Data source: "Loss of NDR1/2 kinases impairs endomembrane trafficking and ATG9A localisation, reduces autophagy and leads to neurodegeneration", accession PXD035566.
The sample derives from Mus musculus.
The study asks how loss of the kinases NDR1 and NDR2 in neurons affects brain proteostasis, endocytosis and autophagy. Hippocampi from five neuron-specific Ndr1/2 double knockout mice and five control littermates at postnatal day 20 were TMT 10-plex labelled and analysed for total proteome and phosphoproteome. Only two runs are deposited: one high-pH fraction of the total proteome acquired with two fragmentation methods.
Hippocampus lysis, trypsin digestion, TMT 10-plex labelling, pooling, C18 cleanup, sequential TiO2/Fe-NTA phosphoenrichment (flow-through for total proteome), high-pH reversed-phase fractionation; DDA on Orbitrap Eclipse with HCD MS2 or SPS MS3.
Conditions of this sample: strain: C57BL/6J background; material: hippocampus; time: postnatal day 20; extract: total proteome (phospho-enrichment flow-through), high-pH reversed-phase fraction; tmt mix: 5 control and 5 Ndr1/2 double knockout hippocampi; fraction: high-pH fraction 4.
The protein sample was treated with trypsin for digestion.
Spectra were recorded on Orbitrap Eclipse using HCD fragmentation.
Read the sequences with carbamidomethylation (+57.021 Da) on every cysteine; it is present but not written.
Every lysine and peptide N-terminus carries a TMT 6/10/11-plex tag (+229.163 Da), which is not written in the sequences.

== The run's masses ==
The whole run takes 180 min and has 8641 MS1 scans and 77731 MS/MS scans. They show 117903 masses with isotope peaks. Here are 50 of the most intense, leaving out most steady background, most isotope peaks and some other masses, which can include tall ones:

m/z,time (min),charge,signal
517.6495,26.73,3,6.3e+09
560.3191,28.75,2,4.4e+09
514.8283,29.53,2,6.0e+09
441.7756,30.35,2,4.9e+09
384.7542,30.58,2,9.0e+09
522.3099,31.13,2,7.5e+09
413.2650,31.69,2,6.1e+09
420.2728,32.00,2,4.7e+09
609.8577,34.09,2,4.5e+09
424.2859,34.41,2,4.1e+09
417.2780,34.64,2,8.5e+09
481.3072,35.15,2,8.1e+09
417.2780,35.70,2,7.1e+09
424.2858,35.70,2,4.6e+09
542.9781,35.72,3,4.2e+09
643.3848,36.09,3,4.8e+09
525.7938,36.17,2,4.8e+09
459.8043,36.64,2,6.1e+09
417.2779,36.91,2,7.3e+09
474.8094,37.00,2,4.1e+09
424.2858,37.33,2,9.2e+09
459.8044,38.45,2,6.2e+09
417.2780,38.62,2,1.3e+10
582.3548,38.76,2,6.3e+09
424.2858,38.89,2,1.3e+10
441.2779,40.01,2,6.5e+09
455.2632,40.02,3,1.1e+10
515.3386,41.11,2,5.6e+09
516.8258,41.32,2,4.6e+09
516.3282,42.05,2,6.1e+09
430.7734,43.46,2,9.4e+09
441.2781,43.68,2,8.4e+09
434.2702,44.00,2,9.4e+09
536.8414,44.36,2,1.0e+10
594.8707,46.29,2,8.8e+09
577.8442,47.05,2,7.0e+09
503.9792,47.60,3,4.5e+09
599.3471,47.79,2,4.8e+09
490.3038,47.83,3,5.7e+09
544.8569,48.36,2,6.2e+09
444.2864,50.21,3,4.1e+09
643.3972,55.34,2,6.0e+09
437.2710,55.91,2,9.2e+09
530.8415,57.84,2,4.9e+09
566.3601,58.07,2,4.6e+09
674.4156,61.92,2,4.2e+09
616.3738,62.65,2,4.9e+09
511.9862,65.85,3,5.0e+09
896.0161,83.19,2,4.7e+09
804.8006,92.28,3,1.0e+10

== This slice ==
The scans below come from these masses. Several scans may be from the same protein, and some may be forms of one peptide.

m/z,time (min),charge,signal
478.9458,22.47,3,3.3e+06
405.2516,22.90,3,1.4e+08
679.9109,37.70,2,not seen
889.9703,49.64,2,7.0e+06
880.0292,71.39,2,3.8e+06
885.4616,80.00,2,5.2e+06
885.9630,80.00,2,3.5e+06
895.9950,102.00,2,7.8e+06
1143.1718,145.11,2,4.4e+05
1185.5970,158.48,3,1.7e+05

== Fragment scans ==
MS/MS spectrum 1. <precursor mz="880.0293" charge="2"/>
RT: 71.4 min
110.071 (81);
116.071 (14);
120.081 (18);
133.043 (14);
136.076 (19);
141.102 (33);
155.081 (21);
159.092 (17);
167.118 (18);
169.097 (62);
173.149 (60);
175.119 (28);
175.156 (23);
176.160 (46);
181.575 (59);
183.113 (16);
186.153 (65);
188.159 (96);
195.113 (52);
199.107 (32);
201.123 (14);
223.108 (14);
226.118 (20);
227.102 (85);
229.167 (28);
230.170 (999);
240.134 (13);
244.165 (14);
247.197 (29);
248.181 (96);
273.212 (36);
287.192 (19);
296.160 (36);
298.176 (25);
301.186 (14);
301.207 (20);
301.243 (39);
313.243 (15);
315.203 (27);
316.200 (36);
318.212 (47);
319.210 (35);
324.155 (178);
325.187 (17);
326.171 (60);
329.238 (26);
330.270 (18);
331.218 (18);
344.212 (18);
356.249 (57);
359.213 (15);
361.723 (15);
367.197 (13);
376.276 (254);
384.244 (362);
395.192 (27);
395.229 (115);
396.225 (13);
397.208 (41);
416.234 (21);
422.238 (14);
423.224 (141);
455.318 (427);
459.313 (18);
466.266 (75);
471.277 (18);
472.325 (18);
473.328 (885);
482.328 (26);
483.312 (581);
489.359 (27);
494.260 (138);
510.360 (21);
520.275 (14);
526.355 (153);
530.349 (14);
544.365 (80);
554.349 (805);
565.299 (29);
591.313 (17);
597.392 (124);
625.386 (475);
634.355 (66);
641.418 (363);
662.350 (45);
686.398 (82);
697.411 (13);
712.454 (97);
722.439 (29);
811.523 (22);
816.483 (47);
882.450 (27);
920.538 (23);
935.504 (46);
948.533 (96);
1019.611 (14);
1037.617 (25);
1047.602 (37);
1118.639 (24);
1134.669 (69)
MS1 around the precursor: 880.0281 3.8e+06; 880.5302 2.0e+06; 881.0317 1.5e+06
Likeliest peptide: PGVAAPPEVAPAPK
Assignment confidence: firm
From: Protein PRRC2C (Prrc2c, Q3TLH4)
Ion assignments: 230.170 [tag ion] | 473.328 [y2] | 554.349 [b4] | 483.312 [b3] | 625.386 [b5] | 455.318 [a3] | 641.418 [y4] | 384.244 [b2] | 376.276 [y1] | 324.155 [PPE internal] | 526.355 [y3-H2O] | 423.224 [PPEV internal] | 494.260 [PPEVA internal] | 597.392 [a5] | 712.454 [y5] | 948.533 [b8] | 227.102 [PE internal] | 544.365 [y3] | 1134.669 [y9] | 169.097 [AP internal] | 326.171 [PEV internal] | 356.249 [a2] | 195.113 [PP internal] | 397.208 [PEVA internal] | 1047.602 [b9] | 141.102 [AP-CO internal] | 199.107 [PE-CO internal] | 565.299 [PEVAPA internal] | 722.439 [b6] | 395.192 [APPE internal] | 1037.617 [y8] | 1118.639 [b10] | 920.538 [a8] | 811.523 [y6] | 167.118 [PP-CO internal] | 591.313 [PPEVAP internal] | 1019.611 [y8-H2O] | 240.134 [AAP internal]

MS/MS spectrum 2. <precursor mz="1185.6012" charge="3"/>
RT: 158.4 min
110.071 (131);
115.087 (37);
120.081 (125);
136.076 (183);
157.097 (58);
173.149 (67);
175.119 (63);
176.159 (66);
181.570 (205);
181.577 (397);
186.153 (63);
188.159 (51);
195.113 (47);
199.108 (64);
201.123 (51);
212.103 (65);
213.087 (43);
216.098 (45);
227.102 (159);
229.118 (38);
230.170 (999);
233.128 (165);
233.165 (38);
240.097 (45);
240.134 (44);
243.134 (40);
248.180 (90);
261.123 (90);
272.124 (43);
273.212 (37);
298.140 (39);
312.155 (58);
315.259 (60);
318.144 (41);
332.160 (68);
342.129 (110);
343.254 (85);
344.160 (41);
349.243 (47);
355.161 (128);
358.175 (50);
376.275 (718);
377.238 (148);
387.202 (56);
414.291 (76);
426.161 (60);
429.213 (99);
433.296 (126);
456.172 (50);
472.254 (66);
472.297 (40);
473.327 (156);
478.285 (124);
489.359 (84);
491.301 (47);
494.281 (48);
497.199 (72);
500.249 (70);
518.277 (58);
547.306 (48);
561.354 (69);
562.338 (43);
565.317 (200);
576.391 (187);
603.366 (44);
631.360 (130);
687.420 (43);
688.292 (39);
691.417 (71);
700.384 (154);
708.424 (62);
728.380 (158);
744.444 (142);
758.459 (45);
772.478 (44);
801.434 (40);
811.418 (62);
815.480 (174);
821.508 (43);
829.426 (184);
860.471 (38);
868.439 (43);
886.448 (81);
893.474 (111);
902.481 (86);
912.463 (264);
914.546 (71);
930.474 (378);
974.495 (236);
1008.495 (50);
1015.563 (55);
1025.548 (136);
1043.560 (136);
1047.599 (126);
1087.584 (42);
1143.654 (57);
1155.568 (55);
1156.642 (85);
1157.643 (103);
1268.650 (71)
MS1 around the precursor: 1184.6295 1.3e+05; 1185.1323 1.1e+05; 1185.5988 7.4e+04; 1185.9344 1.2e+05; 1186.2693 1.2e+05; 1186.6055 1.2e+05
Likeliest peptide: FTSYTTILPEDGGPYTNSILFDSDDSIK
Assignment confidence: firm
From: Transmembrane protein 132B (Tmem132b, F7BAB2)
Ion assignments: 230.170 [tag ion] | 376.275 [y1] | 930.474 [b6] | 912.463 [b6-H2O] | 565.317 [b3] | 576.391 [y3] | 829.426 [b5] | 136.076 [imm(Y)] | 728.380 [b4] | 700.384 [a4] | 377.238 [b1] | 1043.560 [b7] | 1025.548 [b7-H2O] | 120.081 [imm(F)] | 478.285 [b2] | 893.474 [y6] | 342.129 [PED internal] | 1157.643 [b8 13C] | 902.481 [a6] | 1156.642 [b8] | 489.359 [y2] | 691.417 [y4] | 1268.650 [y9] | 212.103 [GGP internal] | 811.418 [b5-H2O] | 1155.568 [y8] | 1015.563 [a7] | 1008.495 [y7] | 456.172 [PEDGG internal] | 547.306 [b3-H2O] | 349.243 [a1] | 318.144 [GPY internal] | 801.434 [a5]

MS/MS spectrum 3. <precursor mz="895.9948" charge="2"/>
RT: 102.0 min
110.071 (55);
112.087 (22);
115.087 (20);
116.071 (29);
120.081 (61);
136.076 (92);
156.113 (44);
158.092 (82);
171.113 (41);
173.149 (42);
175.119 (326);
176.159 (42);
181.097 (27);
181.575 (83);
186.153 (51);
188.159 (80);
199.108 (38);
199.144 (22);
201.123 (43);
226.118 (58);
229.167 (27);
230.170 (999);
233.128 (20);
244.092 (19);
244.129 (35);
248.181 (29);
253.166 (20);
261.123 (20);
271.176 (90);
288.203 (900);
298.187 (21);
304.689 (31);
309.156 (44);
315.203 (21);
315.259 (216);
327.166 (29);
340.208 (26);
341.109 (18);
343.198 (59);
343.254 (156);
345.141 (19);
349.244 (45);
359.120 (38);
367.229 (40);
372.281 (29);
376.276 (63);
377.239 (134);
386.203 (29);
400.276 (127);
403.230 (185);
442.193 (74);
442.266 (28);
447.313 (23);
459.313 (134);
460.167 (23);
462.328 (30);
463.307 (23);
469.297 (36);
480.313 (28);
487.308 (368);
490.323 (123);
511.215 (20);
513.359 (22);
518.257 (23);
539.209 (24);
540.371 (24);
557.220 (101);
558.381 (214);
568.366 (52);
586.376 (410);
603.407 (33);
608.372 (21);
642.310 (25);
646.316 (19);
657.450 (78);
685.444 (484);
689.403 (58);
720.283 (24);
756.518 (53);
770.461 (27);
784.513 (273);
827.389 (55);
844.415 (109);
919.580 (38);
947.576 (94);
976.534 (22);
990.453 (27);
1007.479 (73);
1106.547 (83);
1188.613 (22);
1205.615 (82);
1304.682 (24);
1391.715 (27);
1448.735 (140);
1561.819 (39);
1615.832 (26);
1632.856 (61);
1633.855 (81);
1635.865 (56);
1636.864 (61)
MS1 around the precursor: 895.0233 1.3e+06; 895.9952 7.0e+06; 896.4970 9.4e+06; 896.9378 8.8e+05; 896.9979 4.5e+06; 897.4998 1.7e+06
Likeliest peptide: IGSVVVYPTQDDLR
Assignment confidence: firm
From: Transmembrane protein 132B (Tmem132b, F7BAB2)
Ion assignments: 230.170 [tag ion] | 288.203 [y2] | 685.444 [b5] | 586.376 [b4] | 487.308 [b3] | 175.119 [y1] | 784.513 [b6] | 315.259 [a1] | 558.381 [a4] | 403.230 [y3] | 343.254 [b1] | 1448.735 [y13] | 459.313 [a3] | 400.276 [b2] | 844.415 [y7] | 557.220 [PTQDD internal] | 947.576 [b7] | 136.076 [imm(Y)] | 271.176 [y2-NH3] | 1106.547 [y9] | 158.092 [y1-NH3] | 1205.615 [y10] | 657.450 [a5] | 442.193 [PTQD internal] | 1007.479 [y8] | 343.198 [GSVV internal] | 226.118 [GSV-H2O internal] | 827.389 [y7-NH3] | 756.518 [a6] | 568.366 [b4-H2O] | 309.156 [PTQ-H2O internal] | 171.113 [PT-CO internal] | 919.580 [a7] | 199.108 [PT internal] | 359.120 [QDD internal] | 469.297 [b3-H2O] | 244.129 [GSV internal] | 386.203 [y3-NH3] | 327.166 [PTQ internal] | 372.281 [a2] | 1391.715 [y12] | 990.453 [y8-NH3] | 181.097 [PT-H2O internal] | 1304.682 [y11] | 518.257 [y4] | 460.167 [TQDD internal] | 199.144 [VV internal] | 112.087 [imm(R-NH3)] | 261.123 [YP internal] | 233.128 [YP-CO internal] | 345.141 [TQD internal] | 244.092 [QD internal] | 646.316 [y5]

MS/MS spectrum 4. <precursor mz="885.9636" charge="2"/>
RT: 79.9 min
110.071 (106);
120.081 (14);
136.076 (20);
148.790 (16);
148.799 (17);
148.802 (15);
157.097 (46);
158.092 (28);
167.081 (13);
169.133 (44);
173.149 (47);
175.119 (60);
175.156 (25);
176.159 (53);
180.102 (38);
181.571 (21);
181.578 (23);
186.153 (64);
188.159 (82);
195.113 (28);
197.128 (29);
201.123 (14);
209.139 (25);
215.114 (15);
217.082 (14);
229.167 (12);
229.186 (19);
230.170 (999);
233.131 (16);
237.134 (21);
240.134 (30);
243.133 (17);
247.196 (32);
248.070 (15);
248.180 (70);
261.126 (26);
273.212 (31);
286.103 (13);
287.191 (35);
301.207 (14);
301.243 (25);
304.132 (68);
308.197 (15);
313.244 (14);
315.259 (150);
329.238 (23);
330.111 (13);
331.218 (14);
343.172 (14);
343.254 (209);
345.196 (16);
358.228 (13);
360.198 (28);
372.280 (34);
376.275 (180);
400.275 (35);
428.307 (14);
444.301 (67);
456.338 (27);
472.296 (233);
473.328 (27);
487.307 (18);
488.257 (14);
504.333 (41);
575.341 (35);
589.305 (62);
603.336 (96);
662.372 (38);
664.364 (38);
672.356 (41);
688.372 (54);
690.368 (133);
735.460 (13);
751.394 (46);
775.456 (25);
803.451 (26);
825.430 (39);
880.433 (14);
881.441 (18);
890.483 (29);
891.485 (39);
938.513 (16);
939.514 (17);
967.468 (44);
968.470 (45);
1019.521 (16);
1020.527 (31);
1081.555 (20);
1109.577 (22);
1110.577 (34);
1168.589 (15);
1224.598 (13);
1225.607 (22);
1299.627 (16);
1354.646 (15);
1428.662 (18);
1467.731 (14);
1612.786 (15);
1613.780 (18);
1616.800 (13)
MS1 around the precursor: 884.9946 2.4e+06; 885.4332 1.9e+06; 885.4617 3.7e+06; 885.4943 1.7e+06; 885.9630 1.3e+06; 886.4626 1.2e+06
Likeliest peptide: LEMSISESCQK with an M+1 precursor
Assignment confidence: firm
From: Transmembrane protein 132B (Tmem132b, F7BAB2)
Ion assignments: 230.170 [tag ion] | 472.296 [b2] | 343.254 [b1] | 376.275 [y1] | 315.259 [a1] | 690.368 [b4] | 603.336 [b3] | 444.301 [a2] | 751.394 [y4] | 968.470 [y6 13C] | 967.468 [y6] | 504.333 [y2] | 672.356 [b4-H2O] | 891.485 [b6 13C] | 664.364 [y3] | 662.372 [a4] | 575.341 [a3] | 1020.527 [b7 13C] | 890.483 [b6] | 803.451 [b5] | 775.456 [a5] | 487.307 [y2-NH3] | 881.441 [y5 13C] | 1019.521 [b7] | 880.433 [y5]

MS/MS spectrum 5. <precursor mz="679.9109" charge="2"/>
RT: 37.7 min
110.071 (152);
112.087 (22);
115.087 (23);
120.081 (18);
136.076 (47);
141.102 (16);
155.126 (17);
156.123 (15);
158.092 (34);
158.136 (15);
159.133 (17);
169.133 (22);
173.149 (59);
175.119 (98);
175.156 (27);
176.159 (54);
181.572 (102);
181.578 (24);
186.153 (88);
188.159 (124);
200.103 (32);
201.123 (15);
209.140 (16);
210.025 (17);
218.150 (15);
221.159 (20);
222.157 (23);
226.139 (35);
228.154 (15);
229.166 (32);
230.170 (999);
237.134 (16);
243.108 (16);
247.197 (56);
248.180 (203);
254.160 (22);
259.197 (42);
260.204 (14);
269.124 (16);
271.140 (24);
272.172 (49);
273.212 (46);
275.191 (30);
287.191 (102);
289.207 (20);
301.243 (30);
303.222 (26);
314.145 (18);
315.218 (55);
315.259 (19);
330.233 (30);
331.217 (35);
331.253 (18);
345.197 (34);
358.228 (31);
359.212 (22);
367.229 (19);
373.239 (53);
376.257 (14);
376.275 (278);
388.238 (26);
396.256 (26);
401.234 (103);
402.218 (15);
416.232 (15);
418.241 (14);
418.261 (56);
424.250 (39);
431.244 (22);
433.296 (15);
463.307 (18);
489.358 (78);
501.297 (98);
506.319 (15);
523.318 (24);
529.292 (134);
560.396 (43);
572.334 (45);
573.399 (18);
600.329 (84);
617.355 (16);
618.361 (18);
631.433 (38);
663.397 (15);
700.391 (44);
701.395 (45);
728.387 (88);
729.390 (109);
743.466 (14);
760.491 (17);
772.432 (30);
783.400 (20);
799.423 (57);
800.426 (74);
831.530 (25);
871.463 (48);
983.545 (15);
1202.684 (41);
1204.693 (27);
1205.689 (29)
Likeliest peptide: GNQAQAALK
Assignment confidence: firm
From: Protein PRRC2C (Prrc2c, Q3TLH4)
Ion assignments: 230.170 [tag ion] | 376.275 [y1] | 529.292 [b3] | 401.234 [b2] | 287.191 [b1] | 501.297 [a3] | 728.387 [b5] | 600.329 [b4] | 489.358 [y2] | 799.423 [b6] | 373.239 [a2] | 572.334 [a4] | 700.391 [a5] | 560.396 [y3] | 259.197 [a1] | 631.433 [y4] | 271.140 [AQA internal] | 314.145 [NQA internal] | 983.545 [b8]

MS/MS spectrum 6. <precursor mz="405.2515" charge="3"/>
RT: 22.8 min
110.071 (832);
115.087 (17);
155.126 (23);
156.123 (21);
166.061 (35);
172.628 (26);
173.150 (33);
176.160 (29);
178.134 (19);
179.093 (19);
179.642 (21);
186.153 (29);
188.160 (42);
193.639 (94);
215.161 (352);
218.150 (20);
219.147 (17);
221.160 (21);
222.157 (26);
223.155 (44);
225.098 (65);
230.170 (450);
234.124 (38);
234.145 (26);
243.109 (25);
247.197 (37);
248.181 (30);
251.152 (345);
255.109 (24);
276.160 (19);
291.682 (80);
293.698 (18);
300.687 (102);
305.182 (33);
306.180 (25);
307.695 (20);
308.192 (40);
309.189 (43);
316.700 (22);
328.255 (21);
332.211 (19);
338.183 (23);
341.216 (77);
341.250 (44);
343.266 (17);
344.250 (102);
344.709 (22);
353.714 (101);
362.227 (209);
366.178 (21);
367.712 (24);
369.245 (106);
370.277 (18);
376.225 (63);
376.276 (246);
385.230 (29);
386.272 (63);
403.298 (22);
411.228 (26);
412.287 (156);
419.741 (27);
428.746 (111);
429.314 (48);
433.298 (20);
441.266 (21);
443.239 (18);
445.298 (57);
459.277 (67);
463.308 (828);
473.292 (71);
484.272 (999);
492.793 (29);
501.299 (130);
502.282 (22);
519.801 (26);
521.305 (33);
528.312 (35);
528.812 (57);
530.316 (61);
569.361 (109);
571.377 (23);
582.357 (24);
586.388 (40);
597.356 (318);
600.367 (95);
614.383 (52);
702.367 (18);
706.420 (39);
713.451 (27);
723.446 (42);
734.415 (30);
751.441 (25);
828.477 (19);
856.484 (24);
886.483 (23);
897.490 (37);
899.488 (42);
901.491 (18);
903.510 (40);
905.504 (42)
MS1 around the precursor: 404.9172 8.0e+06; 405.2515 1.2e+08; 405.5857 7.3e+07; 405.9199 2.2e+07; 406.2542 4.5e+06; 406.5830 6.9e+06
Likeliest peptide: RNGPPSK
Assignment confidence: fair
From: Protein PRRC2C (Prrc2c, Q3TLH4), if the peptide is right
Ion assignments: 463.308 [y2] | 230.170 [tag ion] | 376.276 [y1] | 193.639 [b1^2+] | 376.225 [b5^2+] | 386.272 [b1] | 445.298 [y2-H2O] | 223.155 [y2-H2O^2+] | 723.446 [a5] | 734.415 [b5-NH3] | 419.741 [b6^2+] | 411.228 [b6-NH3^2+] | 751.441 [b5] | 367.712 [b5-NH3^2+] | 828.477 [y6]

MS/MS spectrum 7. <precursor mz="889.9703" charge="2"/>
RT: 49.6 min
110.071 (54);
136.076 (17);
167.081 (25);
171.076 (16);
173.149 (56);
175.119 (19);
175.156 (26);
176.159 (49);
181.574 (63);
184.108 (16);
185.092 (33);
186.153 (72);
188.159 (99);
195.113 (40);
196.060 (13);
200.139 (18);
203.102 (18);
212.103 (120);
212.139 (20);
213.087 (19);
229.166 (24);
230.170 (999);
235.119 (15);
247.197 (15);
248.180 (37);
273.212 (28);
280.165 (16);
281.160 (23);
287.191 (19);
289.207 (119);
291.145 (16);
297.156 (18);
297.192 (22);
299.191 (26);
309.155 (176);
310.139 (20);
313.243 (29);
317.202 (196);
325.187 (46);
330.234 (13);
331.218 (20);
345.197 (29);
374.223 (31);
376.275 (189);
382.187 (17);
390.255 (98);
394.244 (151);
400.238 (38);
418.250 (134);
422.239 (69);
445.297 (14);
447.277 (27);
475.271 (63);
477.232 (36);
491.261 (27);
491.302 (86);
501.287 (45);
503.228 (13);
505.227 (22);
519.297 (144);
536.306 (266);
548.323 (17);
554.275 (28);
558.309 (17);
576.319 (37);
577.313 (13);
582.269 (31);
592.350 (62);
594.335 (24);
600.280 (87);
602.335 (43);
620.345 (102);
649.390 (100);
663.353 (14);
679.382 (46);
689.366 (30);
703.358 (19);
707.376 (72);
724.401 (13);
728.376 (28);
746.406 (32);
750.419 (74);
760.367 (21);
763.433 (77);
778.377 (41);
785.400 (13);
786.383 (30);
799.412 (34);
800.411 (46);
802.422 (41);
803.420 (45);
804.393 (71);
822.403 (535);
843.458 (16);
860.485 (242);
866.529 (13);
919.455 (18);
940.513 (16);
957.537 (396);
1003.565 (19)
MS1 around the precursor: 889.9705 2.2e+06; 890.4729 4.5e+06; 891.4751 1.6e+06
Likeliest peptide: STTTSDPPNICK
Assignment confidence: firm
From: Protein PRRC2C (Prrc2c, Q3TLH4)
Ion assignments: 230.170 [tag ion] | 822.403 [b6] | 957.537 [y6] | 536.306 [y2] | 860.485 [y5] | 317.202 [b1] | 376.275 [y1] | 309.155 [PPN internal] | 519.297 [b3] | 418.250 [b2] | 212.103 [PN internal] | 289.207 [a1] | 620.345 [b4] | 649.390 [y3] | 390.255 [a2] | 491.302 [a3] | 763.433 [y4] | 707.376 [b5] | 804.393 [b6-H2O] | 422.239 [PPNI internal] | 592.350 [a4] | 679.382 [a5] | 325.187 [PNI internal] | 501.287 [b3-H2O] | 602.335 [b4-H2O] | 195.113 [PP internal] | 400.238 [b2-H2O] | 185.092 [DP-CO internal] | 746.406 [y4-NH3] | 582.269 [PPNIC internal] | 689.366 [b5-H2O] | 310.139 [DPP internal] | 213.087 [DP internal] | 203.102 [TT internal] | 919.455 [b7] | 184.108 [PN-CO internal] | 843.458 [y5-NH3] | 940.513 [y6-NH3]

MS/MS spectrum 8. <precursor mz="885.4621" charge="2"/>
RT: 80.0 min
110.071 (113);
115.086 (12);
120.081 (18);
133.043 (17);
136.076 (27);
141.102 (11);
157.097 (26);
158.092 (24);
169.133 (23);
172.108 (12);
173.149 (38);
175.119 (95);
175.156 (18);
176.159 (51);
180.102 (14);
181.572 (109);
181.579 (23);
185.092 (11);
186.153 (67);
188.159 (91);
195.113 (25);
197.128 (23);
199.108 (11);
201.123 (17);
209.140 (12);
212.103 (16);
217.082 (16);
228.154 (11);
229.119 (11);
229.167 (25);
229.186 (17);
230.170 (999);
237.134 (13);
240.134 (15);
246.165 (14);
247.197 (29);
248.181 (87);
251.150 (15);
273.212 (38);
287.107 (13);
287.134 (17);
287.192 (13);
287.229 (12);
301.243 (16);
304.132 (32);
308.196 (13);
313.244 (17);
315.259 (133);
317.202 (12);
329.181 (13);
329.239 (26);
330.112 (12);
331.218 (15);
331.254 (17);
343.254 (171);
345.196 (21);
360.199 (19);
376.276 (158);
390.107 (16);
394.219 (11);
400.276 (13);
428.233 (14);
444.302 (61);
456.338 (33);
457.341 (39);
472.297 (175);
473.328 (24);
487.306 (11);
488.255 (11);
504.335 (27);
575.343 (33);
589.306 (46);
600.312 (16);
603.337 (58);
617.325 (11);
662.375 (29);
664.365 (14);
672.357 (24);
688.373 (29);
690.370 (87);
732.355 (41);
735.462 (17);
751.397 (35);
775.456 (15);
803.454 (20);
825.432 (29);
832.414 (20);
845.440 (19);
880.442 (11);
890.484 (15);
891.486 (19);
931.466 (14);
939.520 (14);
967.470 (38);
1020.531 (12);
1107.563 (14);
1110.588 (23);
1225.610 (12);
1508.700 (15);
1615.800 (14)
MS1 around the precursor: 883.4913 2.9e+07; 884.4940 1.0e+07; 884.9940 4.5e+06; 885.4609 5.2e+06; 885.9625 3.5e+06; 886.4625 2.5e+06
Likeliest peptide: LEMSISESCQK
Assignment confidence: firm
From: Transmembrane protein 132B (Tmem132b, F7BAB2)
Ion assignments: 230.170 [tag ion] | 472.297 [b2] | 343.254 [b1] | 376.276 [y1] | 315.259 [a1] | 690.370 [b4] | 444.302 [a2] | 603.337 [b3] | 967.470 [y6] | 751.397 [y4] | 575.343 [a3] | 662.375 [a4] | 504.335 [y2] | 672.357 [b4-H2O] | 803.454 [b5] | 133.043 [imm(C(cam))] | 775.456 [a5] | 890.484 [b6] | 664.365 [y3] | 487.306 [y2-NH3] | 880.442 [y5]

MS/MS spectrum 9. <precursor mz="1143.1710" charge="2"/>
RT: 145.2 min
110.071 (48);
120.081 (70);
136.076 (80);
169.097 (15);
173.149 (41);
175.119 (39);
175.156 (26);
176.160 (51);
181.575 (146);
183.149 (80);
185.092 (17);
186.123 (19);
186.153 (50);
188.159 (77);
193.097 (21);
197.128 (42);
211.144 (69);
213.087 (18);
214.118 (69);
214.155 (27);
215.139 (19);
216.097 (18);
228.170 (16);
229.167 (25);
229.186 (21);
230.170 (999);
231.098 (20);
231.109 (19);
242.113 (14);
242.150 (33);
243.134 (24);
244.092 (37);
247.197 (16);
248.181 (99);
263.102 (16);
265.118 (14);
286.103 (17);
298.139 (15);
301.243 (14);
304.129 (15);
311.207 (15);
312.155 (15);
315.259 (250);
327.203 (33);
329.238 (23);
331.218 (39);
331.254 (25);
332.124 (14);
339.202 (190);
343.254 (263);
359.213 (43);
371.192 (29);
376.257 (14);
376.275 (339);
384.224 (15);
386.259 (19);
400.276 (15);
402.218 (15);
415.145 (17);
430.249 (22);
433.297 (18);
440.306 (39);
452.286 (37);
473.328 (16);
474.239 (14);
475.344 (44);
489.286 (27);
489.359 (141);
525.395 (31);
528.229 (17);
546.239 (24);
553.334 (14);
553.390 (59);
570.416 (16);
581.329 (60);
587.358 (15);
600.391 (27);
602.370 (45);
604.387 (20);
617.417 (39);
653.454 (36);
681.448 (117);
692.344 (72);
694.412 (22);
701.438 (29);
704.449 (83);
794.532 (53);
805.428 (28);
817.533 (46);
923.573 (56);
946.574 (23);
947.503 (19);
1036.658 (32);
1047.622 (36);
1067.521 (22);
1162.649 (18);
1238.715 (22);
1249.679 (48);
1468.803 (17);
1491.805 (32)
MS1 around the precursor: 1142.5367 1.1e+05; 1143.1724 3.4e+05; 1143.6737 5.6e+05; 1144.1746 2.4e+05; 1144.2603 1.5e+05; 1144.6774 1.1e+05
Likeliest peptide: LPLQIEISDTELSQIK
Assignment confidence: firm
From: Transmembrane protein 132B (Tmem132b, F7BAB2)
Ion assignments: 230.170 [tag ion] | 376.275 [y1] | 343.254 [b1] | 315.259 [a1] | 339.202 [PLQ internal] | 489.359 [y2] | 681.448 [b4] | 704.449 [y4] | 581.329 [PLQIE internal] | 553.390 [b3] | 923.573 [b6] | 794.532 [b5] | 1249.679 [y9] | 817.533 [y5] | 440.306 [b2] | 617.417 [y3] | 452.286 [PLQI internal] | 1047.622 [y7] | 653.454 [a4] | 1491.805 [y11] | 1036.658 [b7] | 525.395 [a3] | 371.192 [QIE internal] | 600.391 [y3-NH3] | 946.574 [y6] | 694.412 [PLQIEI internal] | 1238.715 [b9] | 1162.649 [y8] | 1468.803 [b11]
Looks chimeric with: EAFDLFDADGTGTIDIK, charge 2, m/z 1143.60; its peaks: 430.249 [b2] | 604.387 [y3] | 692.344 [b4] | 805.428 [b5] | 1067.521 [b7]

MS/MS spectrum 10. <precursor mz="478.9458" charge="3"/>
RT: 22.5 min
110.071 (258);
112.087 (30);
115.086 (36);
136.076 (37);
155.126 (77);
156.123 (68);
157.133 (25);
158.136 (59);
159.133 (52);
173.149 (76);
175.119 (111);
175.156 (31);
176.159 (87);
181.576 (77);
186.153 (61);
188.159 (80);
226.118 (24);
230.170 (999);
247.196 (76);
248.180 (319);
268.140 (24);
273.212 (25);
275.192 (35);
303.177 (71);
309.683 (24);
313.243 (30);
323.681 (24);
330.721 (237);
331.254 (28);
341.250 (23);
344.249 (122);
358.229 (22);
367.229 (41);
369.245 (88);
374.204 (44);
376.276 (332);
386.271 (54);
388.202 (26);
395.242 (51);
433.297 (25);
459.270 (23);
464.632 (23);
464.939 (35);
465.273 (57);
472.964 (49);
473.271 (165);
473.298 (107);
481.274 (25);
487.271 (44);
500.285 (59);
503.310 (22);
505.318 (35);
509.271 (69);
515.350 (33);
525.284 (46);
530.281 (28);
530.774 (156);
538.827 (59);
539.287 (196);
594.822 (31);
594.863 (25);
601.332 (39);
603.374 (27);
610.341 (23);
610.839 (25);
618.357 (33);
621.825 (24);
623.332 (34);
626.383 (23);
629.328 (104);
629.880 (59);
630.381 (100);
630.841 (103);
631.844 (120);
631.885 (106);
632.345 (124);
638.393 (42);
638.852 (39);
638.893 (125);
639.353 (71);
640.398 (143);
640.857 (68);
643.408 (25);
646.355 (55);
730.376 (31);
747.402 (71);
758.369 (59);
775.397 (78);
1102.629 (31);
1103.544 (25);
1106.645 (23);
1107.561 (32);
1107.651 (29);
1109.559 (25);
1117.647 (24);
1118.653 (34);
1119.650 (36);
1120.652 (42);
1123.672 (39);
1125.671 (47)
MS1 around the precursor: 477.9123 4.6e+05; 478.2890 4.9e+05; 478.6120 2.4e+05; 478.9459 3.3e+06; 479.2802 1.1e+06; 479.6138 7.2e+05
Likeliest peptide: RMEEQRK
Assignment confidence: fair
From: Protein PRRC2C (Prrc2c, Q3TLH4), if the peptide is right
Ion assignments: 230.170 [tag ion] | 376.276 [y1] | 330.721 [y3^2+] | 473.271 [prec-NH3^3+] | 629.328 [b3-NH3] | 775.397 [b4] | 747.402 [a4] | 500.285 [b2-NH3] | 758.369 [b4-NH3] | 646.355 [b3] | 386.271 [b1] | 395.242 [y4^2+] | 525.284 [y6^2+] | 618.357 [a3] | 515.350 [y2-NH3] | 112.087 [imm(R-NH3)] | 530.281 [b6^2+] | 388.202 [b4^2+] | 643.408 [y3-NH3] | 323.681 [b3^2+]

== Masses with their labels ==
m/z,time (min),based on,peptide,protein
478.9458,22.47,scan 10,RMEEQRK (uncertain),"Prrc2c, if the peptide is right"
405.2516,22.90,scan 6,RNGPPSK (uncertain),"Prrc2c, if the peptide is right"
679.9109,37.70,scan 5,GNQAQAALK,Prrc2c
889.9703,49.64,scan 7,STTTSDPPNICK,Prrc2c
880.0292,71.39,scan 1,PGVAAPPEVAPAPK,Prrc2c
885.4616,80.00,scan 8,LEMSISESCQK,Tmem132b
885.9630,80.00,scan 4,LEMSISESCQK with an M+1 precursor,Tmem132b
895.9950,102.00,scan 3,IGSVVVYPTQDDLR,Tmem132b
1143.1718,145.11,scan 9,LPLQIEISDTELSQIK,Tmem132b
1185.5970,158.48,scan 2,FTSYTTILPEDGGPYTNSILFDSDDSIK,Tmem132b

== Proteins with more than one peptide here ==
- Scans 1, 5 and 7: 3 peptides of Protein PRRC2C (Prrc2c, Q3TLH4). These scans cover residues 108-121, 2282-2293 and 2748-2756 of its 2846 residues. Scans 6 and 10 may belong here too.
- Scans 2, 3, 4, 8 and 9: 4 peptides of Transmembrane protein 132B (Tmem132b, F7BAB2). These scans cover residues 262-275, 520-535, 764-774 and 1026-1053 of its 1078 residues.